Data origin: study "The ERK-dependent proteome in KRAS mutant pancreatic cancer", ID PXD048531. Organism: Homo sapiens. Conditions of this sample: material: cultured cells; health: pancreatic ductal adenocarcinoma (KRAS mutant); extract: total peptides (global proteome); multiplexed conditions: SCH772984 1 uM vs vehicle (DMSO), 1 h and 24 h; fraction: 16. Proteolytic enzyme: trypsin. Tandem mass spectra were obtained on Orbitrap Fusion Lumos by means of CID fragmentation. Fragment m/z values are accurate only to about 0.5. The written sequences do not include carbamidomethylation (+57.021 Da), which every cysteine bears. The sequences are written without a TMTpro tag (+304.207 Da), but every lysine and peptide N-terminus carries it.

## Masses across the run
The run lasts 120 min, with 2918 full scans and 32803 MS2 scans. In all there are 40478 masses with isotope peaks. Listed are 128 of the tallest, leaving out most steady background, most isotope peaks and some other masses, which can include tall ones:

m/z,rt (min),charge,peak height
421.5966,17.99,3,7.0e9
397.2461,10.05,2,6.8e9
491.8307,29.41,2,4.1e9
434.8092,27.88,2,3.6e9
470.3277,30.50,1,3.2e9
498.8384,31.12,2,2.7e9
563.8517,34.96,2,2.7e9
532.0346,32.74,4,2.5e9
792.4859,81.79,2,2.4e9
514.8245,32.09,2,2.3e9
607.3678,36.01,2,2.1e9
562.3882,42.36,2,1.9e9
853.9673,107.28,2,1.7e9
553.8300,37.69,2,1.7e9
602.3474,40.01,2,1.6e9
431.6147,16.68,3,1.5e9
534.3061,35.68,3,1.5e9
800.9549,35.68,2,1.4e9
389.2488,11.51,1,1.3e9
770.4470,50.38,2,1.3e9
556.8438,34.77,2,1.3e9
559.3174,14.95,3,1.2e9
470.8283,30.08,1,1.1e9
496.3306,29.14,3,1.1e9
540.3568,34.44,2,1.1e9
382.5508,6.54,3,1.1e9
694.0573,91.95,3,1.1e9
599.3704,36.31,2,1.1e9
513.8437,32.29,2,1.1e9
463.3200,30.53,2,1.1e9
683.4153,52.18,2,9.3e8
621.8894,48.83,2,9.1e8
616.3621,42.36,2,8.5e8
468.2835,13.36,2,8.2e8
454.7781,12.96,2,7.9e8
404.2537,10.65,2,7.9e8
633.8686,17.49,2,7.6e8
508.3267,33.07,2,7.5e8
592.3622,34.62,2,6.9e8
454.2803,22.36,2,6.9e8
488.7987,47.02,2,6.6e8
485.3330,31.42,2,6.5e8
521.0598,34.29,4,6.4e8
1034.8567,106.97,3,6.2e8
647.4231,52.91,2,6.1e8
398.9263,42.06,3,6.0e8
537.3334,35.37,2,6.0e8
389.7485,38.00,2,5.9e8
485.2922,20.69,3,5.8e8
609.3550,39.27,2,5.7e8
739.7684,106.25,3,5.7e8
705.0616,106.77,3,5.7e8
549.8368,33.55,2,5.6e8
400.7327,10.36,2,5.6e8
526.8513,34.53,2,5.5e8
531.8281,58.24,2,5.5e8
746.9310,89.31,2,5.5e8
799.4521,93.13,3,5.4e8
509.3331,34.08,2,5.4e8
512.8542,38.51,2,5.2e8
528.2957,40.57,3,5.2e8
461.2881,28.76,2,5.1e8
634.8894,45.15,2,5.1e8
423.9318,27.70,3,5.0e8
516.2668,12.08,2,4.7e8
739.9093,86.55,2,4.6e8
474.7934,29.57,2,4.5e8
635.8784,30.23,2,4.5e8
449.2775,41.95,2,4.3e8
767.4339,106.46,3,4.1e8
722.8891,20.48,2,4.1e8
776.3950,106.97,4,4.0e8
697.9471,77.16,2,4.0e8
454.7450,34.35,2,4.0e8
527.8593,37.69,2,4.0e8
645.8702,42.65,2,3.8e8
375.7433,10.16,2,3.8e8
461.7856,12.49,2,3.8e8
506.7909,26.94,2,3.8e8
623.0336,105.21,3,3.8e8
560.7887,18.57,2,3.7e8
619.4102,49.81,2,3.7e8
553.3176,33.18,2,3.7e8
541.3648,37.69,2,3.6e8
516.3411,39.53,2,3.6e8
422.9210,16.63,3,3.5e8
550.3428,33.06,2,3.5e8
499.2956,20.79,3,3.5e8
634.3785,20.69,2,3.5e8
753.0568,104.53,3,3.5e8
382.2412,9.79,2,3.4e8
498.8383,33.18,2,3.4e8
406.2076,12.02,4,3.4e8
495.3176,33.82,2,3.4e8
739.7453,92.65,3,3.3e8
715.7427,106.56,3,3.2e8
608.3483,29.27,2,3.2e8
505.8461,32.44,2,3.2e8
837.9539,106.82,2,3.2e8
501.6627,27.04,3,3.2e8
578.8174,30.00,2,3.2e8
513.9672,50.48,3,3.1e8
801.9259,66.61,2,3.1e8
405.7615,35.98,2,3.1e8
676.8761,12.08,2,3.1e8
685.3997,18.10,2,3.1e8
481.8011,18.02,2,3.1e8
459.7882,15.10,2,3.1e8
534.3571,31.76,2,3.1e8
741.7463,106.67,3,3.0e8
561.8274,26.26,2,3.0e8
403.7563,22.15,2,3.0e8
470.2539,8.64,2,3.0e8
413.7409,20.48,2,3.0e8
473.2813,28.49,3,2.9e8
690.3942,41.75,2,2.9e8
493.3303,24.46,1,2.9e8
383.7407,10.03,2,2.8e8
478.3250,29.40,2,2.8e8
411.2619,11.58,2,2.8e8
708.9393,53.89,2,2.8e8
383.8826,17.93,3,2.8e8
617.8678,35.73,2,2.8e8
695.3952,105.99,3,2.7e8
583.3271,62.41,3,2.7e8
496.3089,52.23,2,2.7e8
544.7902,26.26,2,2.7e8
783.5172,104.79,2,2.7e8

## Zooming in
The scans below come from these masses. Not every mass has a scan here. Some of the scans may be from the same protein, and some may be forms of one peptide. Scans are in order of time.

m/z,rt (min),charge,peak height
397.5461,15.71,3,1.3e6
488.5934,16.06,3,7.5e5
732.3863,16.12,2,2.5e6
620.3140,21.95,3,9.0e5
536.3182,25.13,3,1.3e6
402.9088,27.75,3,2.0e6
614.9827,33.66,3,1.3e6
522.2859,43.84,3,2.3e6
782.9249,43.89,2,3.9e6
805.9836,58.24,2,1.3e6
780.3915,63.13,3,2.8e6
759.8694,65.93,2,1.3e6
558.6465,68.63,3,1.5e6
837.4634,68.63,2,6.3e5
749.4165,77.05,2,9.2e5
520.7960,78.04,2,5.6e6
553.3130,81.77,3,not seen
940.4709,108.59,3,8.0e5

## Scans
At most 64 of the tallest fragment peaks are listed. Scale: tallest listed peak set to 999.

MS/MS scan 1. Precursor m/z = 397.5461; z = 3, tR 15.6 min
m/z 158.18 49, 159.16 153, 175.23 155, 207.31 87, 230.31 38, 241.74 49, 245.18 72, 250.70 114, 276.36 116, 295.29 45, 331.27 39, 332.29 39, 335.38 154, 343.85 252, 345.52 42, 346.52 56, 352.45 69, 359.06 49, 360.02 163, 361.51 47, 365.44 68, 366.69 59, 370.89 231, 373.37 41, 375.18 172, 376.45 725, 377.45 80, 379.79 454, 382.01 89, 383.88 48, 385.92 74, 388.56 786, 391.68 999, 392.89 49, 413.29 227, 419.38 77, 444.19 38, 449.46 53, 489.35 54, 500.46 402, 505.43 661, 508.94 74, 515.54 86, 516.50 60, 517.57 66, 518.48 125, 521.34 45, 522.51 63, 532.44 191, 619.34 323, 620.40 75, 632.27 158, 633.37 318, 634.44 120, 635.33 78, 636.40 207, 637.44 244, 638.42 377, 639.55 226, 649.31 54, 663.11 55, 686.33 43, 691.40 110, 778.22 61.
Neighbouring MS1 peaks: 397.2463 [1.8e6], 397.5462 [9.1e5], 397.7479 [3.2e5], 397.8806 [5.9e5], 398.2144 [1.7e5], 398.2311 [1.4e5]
Likeliest peptide: AEWSHTR, 98%
Source protein: Conserved oligomeric Golgi complex subunit 5 (COG5, Q9UP83)
Annotation: 391.68 precursor-H2O^3; 376.45 b1; 505.43 b2; 500.46 y4; 343.85 y5^2; 413.29 y3; 175.23 y1; 159.16 Imm-W; 276.36 y2; 250.70 y4^2; 691.40 b3; 207.31 y3^2; 377.45 b1 13C; 508.94 b6^2; 686.33 y5

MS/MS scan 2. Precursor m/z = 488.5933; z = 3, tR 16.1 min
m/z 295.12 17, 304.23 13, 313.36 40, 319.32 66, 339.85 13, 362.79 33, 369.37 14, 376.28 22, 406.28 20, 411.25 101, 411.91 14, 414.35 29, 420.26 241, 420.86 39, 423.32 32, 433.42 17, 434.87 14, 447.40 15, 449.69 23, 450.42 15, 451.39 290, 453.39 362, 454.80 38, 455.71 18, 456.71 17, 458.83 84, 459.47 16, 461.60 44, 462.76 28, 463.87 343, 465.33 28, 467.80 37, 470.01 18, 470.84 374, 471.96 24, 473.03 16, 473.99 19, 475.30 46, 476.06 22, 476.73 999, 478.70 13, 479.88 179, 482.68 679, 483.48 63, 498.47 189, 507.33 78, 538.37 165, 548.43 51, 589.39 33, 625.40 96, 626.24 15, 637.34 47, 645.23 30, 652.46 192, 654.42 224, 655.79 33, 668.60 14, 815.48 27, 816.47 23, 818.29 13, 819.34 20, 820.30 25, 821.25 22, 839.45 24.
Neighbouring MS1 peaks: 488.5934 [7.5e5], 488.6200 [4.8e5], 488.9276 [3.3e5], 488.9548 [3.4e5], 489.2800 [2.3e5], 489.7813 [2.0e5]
Likeliest peptide: AGGM[Oxidation]SDSSK, 99%
Source protein: Golgi-specific brefeldin A-resistance guanine nucleotide exchange factor 1 (GBF1, Q92538)
Annotation: 482.68 precursor-H2O^3; 463.87 b7^2; 451.39 y1; 420.26 b6^2; 498.47 b8-H2O^2; 538.37 y2; 411.25 b6-H2O^2; 625.40 y3; 319.32 b4^2; 637.34 b4; 414.35 y5^2; 839.45 b6; 376.28 b1; 626.24 y3 13C

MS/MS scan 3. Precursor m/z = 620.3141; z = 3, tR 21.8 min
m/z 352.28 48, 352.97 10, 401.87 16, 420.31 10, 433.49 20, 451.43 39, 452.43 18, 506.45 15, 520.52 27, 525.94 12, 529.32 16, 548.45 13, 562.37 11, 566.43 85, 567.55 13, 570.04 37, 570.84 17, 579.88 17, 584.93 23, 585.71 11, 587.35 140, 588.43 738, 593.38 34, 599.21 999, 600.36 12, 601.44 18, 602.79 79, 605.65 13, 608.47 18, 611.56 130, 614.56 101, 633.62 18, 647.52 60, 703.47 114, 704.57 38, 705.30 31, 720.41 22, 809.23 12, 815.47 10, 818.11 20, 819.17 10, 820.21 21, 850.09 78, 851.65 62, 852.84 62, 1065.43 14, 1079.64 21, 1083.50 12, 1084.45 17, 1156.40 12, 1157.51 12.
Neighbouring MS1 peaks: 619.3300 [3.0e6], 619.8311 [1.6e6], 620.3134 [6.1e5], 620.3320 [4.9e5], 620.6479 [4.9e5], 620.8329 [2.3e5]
Likeliest peptide: DAASCM[Oxidation]TVHDK, 90%
Source protein: Vacuolar protein sorting-associated protein 41 homolog (VPS41, P49754)
Annotation: 703.47 y3; 614.56 precursor-H2O^3; 566.43 y2; 647.52 b9^2; 352.28 y3^2; 451.43 y1; 704.57 y3 13C; 570.04 b8-H2O^2; 520.52 b7-H2O^2; 720.41 y10^2; 567.55 y2 13C

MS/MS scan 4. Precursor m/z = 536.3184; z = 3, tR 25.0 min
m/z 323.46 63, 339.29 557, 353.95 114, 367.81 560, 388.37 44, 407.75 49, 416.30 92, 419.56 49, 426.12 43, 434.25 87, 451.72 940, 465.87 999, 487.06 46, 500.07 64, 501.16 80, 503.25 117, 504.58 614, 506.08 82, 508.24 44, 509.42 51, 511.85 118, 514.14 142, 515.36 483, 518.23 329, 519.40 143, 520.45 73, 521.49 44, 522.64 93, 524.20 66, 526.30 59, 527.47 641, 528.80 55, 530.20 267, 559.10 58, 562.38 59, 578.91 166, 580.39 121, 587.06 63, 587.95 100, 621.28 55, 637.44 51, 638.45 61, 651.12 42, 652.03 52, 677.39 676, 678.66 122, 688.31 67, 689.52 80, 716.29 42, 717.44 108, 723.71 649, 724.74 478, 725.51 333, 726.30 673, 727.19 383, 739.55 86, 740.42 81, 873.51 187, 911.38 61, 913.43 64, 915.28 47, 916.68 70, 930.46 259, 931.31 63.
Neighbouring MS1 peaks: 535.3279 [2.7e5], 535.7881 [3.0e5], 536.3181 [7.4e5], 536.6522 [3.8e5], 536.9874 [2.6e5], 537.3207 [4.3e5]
Likeliest peptide: RGSEPVPEK, 99%
Source protein: Stromal membrane-associated protein 2 (SMAP2, Q8WU79)
Annotation: 465.87 b6^2; 677.39 y3; 367.81 b4^2; 339.29 y3^2; 518.23 b2; 930.46 b6; 873.51 y5; 578.91 b8^2; 519.40 b2 13C; 514.14 b7^2; 580.39 y2; 416.30 b5^2; 434.25 y1-NH3; 931.31 b6 13C; 562.38 y2-H2O

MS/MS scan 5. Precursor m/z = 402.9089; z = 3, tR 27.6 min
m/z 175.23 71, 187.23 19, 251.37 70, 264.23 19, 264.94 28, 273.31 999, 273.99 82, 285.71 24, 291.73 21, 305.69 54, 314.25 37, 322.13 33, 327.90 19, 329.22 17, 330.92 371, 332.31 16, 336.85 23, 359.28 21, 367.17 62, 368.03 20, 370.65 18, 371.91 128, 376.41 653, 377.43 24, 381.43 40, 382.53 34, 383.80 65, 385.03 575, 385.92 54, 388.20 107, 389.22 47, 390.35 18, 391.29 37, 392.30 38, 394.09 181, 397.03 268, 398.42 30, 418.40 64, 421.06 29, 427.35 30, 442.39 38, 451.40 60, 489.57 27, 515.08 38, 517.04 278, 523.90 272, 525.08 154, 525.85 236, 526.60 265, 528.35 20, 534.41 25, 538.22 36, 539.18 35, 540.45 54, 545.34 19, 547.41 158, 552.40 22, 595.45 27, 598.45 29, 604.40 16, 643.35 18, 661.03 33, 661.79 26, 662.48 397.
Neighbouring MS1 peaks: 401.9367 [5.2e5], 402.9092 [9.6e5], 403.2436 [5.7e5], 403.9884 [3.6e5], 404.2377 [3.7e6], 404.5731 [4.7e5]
Likeliest peptide: LEDIRTR, 40% / LEDTIRR, 10% / IEDTLRR, 10% / another sequence or form, 40%
Annotation for the first candidate: 273.31 y4^2; 662.48 b3; 330.92 y5^2; 517.04 b6^2; 397.03 precursor-H2O^3; 547.41 b2; 388.20 b4^2; 175.23 y1; 418.40 b1

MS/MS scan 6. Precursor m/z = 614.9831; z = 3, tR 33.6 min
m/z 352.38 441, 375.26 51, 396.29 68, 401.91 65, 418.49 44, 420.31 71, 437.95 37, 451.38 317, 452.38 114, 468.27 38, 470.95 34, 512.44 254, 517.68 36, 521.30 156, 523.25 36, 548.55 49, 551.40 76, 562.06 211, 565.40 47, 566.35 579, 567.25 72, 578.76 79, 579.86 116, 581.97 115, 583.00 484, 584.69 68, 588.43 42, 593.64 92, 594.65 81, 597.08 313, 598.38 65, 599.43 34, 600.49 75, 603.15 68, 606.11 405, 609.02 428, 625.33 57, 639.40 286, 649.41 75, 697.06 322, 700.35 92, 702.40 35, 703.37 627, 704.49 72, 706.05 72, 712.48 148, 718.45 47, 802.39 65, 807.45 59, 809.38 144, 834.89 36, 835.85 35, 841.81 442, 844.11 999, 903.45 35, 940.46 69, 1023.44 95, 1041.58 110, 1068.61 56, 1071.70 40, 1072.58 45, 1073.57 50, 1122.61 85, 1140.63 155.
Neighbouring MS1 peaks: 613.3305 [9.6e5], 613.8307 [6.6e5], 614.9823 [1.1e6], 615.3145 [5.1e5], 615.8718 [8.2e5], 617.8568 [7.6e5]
Compared with scan 3, the neutral mass is about 15.99 Da lighter. Shared peaks include that scan's y1, y2, y3 and y3^2. Moved by the same mass, divided by the ion's charge: that scan's b9^2 to 639.40, y10^2 to 712.48.
Likeliest peptide: DAASCMTVHDK, 99%
Source protein: Vacuolar protein sorting-associated protein 41 homolog (VPS41, P49754)
Annotation: 703.37 y3; 566.35 y2; 352.38 y3^2; 609.02 precursor-H2O^3; 697.06 b10^2; 451.38 y1; 639.40 b9^2; 512.44 b7-H2O^2; 562.06 b8-H2O^2 or b3; 521.30 b7^2; 1140.63 b8; 712.48 y10^2; 809.38 b5; 1041.58 b7; 1023.44 b7-H2O; 1122.61 b8-H2O; 649.41 b4; 567.25 y2 13C; 704.49 y3 13C; 420.31 b1; 940.46 b6; 802.39 y4; 903.45 y5; 470.95 b6^2

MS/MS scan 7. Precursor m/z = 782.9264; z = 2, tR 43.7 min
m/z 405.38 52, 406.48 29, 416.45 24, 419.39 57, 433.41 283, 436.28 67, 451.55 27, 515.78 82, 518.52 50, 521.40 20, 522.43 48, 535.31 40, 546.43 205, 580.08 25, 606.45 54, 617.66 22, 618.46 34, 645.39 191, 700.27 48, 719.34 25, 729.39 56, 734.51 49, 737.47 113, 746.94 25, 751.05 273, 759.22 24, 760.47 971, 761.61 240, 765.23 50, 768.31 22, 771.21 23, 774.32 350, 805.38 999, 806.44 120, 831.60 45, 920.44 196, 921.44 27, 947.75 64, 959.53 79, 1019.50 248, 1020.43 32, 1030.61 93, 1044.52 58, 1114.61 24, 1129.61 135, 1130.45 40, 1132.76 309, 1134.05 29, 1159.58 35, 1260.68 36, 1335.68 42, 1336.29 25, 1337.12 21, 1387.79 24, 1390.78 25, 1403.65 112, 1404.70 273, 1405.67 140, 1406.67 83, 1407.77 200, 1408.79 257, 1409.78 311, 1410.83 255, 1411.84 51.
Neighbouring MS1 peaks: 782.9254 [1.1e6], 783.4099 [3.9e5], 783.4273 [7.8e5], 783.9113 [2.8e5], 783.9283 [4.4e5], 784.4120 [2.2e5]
Likeliest peptide: QIVDAQAVCTR, 99%
Source protein: Protein PML (PML, P29590)
Annotation: 805.38 y7; 760.47 b4; 774.32 precursor-H2O^2; 1132.76 y10; 433.41 b1; 1019.50 y9; 761.61 b4 13C; 546.43 b2; 920.44 y8; 645.39 b3; 1129.61 b8; 806.44 y7 13C; 1030.61 b7; 959.53 b6; 436.28 y3; 606.45 y5; 405.38 a1; 518.52 a2; 734.51 y6; 831.60 b5; 535.31 y4; 1130.45 b8 13C; 1020.43 y9 13C; 921.44 y8 13C; 1390.78 b10; 1114.61 y10-H2O

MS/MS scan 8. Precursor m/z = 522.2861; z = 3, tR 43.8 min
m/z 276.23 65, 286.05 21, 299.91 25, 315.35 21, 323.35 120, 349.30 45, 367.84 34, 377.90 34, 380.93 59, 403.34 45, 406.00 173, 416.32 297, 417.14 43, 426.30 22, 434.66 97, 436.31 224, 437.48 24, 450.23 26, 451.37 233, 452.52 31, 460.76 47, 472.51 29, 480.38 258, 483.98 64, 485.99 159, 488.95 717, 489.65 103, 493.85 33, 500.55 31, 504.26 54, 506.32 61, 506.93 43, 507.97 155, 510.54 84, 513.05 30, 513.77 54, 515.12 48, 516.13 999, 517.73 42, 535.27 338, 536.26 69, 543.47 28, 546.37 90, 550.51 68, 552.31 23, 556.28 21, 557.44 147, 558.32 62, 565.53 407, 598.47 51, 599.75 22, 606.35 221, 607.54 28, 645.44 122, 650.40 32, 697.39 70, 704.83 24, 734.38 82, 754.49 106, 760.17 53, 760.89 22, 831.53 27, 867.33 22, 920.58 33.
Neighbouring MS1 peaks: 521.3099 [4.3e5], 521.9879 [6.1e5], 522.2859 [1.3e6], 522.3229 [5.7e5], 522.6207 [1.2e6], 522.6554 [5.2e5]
Same neutral mass as scan 7, in a different charge state and at about the same time. Shared peaks include that scan's b2, b3, b5, y3, y4, y5, y6 and y8.
Likeliest peptide: QIVDAQAVCTR, 99%
Source protein: Protein PML (PML, P29590)
Annotation: 516.13 b7^2; 565.53 b8^2; 535.27 y4; 416.32 b5^2; 480.38 b6^2; 436.31 y3; 606.35 y5; 645.44 b3; 323.35 b3^2; 546.37 b2; 510.54 y9^2; 734.38 y6; 536.26 y4 13C; 276.23 y2; 460.76 y8^2; 403.34 y7^2; 367.84 y6^2; 920.58 y8; 607.54 y5 13C; 831.53 b5; 437.48 y3 13C

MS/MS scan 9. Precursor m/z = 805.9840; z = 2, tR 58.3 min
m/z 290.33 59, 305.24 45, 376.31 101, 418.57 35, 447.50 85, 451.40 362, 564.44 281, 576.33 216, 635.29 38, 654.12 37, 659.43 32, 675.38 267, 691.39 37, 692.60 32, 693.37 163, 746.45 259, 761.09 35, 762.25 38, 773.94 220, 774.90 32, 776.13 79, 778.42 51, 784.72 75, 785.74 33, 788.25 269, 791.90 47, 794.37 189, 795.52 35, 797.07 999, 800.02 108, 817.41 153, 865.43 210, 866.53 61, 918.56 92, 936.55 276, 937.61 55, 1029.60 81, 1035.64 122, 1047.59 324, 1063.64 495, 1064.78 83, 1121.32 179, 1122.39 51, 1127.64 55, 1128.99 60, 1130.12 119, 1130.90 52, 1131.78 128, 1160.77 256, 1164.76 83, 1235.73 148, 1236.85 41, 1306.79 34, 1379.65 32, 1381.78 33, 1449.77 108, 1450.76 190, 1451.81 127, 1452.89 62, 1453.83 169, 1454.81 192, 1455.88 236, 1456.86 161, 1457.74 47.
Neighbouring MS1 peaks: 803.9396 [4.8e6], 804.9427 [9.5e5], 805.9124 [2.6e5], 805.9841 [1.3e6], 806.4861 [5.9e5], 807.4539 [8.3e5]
Likeliest peptide: AAEVAATEIK, 99%
Source protein: Heterogeneous nuclear ribonucleoprotein M (HNRNPM, P52272)
Annotation: 797.07 precursor-H2O^2; 451.40 y1; 1047.59 b8; 564.44 y2; 936.55 y6; 675.38 b4; 746.45 b5; 1160.77 b9; 576.33 b3; 865.43 y5; 794.37 y4; 693.37 y3; 817.41 b6; 1235.73 y9; 1035.64 y7; 376.31 b1; 918.56 b7; 1164.76 y8; 1029.60 b8-H2O; 866.53 y5 13C; 937.61 y6 13C; 1236.85 y9 13C; 795.52 y4 13C

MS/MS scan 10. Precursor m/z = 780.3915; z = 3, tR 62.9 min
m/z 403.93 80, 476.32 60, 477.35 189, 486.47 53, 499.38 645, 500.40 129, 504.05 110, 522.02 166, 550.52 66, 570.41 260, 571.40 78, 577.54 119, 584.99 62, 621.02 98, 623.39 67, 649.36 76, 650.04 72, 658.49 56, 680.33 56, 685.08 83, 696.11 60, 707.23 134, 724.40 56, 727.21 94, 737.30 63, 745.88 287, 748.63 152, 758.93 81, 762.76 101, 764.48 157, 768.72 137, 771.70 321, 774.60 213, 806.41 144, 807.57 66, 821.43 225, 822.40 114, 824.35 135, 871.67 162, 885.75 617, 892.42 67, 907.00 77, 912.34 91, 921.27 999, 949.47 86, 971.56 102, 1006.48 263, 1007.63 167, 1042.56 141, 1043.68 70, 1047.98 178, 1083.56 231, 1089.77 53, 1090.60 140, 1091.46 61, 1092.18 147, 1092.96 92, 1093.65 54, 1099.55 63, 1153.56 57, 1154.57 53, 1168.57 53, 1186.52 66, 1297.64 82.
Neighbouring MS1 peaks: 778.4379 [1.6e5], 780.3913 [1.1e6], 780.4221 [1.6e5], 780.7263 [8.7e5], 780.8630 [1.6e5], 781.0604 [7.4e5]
Likeliest peptide: GNFGGSFAGSFGGAGGHAPGVAR, 99%
Source protein: Heterogeneous nuclear ribonucleoprotein M (HNRNPM, P52272)
Annotation: 921.27 b18^2; 499.38 y5; 885.75 b17^2; 1006.48 y12; 570.41 y6; 821.43 y9; 774.60 precursor-H2O^3; 1047.98 b21^2; 1007.63 y12 13C; 764.48 y8; 806.41 b6-H2O; 1042.56 b8; 824.35 b6; 707.23 y7; 500.40 y5 13C; 577.54 y13^2; 822.40 y9 13C; 504.05 y12^2; 971.56 b7; 621.02 y14^2; 949.47 y11; 685.08 y16^2; 1297.64 y15; 571.40 y6 13C; 649.36 y15^2; 1043.68 b8 13C; 623.39 b3; 892.42 y10; 807.57 b6-H2O 13C; 1186.52 b10; 1099.55 b9; 737.30 b5; 476.32 b2; 696.11 b12^2; 1153.56 y13; 658.49 b11-H2O^2; 680.33 b4; 724.40 b13^2; 1168.57 b10-H2O

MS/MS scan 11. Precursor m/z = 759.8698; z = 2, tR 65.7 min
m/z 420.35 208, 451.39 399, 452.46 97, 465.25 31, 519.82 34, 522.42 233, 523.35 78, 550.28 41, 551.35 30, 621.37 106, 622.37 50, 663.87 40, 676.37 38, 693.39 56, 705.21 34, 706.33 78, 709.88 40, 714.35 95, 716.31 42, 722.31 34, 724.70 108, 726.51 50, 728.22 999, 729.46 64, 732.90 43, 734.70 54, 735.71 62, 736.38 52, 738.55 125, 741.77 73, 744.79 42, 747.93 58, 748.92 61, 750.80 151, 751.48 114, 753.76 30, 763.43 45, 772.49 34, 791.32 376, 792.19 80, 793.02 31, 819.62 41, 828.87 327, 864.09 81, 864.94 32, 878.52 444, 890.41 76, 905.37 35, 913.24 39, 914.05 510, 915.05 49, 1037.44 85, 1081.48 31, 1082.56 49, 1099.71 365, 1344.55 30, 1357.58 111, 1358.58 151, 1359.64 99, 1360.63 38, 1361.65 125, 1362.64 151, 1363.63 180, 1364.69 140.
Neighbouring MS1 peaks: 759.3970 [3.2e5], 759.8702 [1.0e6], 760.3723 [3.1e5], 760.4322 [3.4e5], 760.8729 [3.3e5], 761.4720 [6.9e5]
Likeliest peptide: DQQDVFCFR, 98%
Source protein: Signal transducer and activator of transcription 2 (STAT2, P52630)
Annotation: 728.22 y5; 791.32 b4; 1099.71 y8; 420.35 b1; 750.80 precursor-H2O^2; 1037.44 b6; 792.19 b4 13C; 890.41 b5; 1082.56 y8-NH3; 763.43 a4; 550.28 y8^2; 676.37 b3; 465.25 y3-NH3; 1081.48 y8-H2O; 1344.55 b8

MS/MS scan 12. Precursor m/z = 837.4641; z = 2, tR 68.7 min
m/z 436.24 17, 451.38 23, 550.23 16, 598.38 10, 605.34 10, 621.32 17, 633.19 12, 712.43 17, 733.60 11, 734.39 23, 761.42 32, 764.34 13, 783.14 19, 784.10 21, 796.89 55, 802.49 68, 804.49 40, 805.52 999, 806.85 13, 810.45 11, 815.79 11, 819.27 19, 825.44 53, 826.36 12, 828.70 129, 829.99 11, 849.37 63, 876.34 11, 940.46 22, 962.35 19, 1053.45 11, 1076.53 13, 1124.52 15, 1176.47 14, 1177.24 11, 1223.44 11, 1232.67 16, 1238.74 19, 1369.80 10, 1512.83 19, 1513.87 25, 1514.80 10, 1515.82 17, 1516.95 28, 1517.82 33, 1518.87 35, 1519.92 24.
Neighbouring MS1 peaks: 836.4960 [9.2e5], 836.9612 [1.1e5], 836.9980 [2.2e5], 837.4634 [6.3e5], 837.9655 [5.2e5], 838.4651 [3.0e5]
Likeliest peptide: MNALDLNM[Oxidation]K, 99%
Source protein: Heme oxygenase 2 (HMOX2, P30519)
Annotation: 828.70 precursor-H2O^2; 849.37 b5; 825.44 y4; 451.38 y1; 734.39 b4; 940.46 y5; 826.36 y4 13C

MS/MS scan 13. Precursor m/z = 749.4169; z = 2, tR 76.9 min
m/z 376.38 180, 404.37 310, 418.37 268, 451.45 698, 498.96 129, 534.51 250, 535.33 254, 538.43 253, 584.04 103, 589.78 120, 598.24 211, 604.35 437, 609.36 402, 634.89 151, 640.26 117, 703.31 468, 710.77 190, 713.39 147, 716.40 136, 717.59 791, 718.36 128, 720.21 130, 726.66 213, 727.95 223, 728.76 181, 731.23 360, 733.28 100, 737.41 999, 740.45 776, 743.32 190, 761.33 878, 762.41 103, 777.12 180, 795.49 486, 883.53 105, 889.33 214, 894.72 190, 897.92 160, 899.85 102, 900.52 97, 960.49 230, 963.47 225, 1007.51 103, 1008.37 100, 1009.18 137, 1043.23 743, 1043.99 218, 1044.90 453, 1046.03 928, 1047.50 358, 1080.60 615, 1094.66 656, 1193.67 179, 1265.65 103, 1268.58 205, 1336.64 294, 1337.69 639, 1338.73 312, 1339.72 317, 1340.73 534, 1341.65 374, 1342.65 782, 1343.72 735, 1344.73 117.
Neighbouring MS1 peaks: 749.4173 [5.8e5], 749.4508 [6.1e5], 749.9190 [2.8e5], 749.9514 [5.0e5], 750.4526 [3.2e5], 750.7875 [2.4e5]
Likeliest peptide: VMSDYFK, 98%
Source protein: Conserved oligomeric Golgi complex subunit 5 (COG5, Q9UP83)
Annotation: 737.41 b4; 761.33 y3; 740.45 precursor-H2O^2; 451.45 y1; 1094.66 y6; 604.35 b3-H2O; 1047.50 b6; 404.37 b1; 535.33 b2; 963.47 y5; 598.24 y2; 376.38 a1; 762.41 y3 13C; 900.52 b5

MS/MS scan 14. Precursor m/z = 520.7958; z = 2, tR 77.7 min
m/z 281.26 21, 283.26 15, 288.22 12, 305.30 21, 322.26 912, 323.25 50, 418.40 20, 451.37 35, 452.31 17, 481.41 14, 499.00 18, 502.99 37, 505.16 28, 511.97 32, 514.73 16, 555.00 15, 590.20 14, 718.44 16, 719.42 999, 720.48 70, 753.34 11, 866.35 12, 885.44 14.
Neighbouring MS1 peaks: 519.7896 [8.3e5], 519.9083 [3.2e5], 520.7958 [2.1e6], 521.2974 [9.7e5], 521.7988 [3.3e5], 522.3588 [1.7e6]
Likeliest peptide: unassigned

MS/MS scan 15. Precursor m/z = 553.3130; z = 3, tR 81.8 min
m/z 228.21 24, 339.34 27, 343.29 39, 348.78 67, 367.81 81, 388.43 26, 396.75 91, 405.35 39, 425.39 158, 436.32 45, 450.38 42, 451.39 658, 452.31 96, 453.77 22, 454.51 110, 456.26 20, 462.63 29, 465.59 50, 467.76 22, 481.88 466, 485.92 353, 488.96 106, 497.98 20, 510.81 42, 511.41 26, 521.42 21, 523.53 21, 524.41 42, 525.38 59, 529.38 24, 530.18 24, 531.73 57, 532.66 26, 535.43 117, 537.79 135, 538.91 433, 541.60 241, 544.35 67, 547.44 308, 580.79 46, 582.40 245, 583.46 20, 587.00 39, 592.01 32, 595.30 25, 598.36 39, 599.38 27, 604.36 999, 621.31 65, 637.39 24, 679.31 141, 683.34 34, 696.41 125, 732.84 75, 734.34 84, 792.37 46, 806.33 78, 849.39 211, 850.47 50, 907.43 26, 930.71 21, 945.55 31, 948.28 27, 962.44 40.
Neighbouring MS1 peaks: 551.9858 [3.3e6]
Relative to scan 12, this peptide measures about 16.00 Da lighter. The peaks in common include that scan's b4, b5 and y1.
Likeliest peptide: MNALDLNMK, 99%
Source protein: Heme oxygenase 2 (HMOX2, P30519)
Annotation: 604.36 b8^2; 451.39 y1; 481.88 b6^2; 538.91 b7^2; 547.44 precursor-H2O^3; 582.40 y2; 849.39 b5; 425.39 b5^2; 679.31 y3-NH3; 696.41 y3; 452.31 y1 13C; 734.34 b4; 367.81 b4^2; 621.31 b3; 850.47 b5 13C; 436.32 b1; 962.44 b6; 405.35 y4^2; 583.46 y2 13C

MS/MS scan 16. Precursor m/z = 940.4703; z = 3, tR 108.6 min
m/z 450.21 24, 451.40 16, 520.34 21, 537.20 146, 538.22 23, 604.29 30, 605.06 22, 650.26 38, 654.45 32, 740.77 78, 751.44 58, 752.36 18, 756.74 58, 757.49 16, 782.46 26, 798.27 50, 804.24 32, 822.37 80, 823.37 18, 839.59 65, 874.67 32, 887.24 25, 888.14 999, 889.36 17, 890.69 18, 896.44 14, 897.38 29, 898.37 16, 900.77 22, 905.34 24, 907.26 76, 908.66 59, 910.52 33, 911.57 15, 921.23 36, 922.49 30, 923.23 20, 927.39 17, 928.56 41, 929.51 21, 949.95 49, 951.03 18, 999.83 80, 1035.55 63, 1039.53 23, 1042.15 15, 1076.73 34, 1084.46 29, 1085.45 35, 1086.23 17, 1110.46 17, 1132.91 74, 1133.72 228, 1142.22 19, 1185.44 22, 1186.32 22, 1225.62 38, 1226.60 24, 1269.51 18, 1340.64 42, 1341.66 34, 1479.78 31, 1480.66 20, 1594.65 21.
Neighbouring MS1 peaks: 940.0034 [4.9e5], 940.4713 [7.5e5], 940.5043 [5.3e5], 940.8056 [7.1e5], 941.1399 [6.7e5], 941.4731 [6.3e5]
Likeliest peptide: SYVQGVTWDPLGQYVATLSCDR, 99%
Source protein: Chromatin assembly factor 1 subunit B (CHAF1B, Q13112)
Annotation: 537.20 y4; 751.44 y6; 949.95 b14^2; 1340.64 b9; 1225.62 b8; 650.26 y5; 1085.45 b17^2; 1341.66 b9 13C; 910.52 a6; 654.45 b3; 1479.78 y13; 1084.46 y9; 782.46 b4; 450.21 y3; 1226.60 b8 13C; 1039.53 b7; 538.22 y4 13C; 1594.65 y14; 1480.66 y13 13C; 752.36 y6 13C

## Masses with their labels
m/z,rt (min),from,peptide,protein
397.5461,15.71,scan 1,AEWSHTR,COG5
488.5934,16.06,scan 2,AGGM[Oxidation]SDSSK,GBF1
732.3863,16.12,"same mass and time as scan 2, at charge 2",AGGM[Oxidation]SDSSK,GBF1
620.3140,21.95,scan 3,DAASCM[Oxidation]TVHDK,VPS41
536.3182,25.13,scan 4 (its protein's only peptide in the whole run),RGSEPVPEK,SMAP2 (rests on one peptide)
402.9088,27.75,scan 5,LEDIRTR (only a guess),-
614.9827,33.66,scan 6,DAASCMTVHDK,VPS41
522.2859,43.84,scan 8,QIVDAQAVCTR,PML
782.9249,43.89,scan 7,QIVDAQAVCTR,PML
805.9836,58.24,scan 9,AAEVAATEIK,HNRNPM
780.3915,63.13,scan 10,GNFGGSFAGSFGGAGGHAPGVAR,HNRNPM
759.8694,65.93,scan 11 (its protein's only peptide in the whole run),DQQDVFCFR,STAT2 (rests on one peptide)
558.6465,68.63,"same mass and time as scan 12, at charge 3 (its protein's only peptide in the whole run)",MNALDLNM[Oxidation]K,HMOX2 (rests on one peptide)
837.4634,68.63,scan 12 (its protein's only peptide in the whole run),MNALDLNM[Oxidation]K,HMOX2 (rests on one peptide)
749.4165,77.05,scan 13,VMSDYFK,COG5
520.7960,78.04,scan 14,no label,-
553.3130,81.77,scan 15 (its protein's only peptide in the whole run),MNALDLNMK,HMOX2 (rests on one peptide)
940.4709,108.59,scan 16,SYVQGVTWDPLGQYVATLSCDR,CHAF1B

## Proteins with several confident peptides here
- Scans 1 and 13: 2 peptides of Conserved oligomeric Golgi complex subunit 5 (COG5, Q9UP83). These scans cover residues 675-681 and 798-804 of its 860 residues.
- Scans 9 and 10: 2 peptides of Heterogeneous nuclear ribonucleoprotein M (HNRNPM, P52272). These scans cover residues 8-17 and 628-650 of its 730 residues.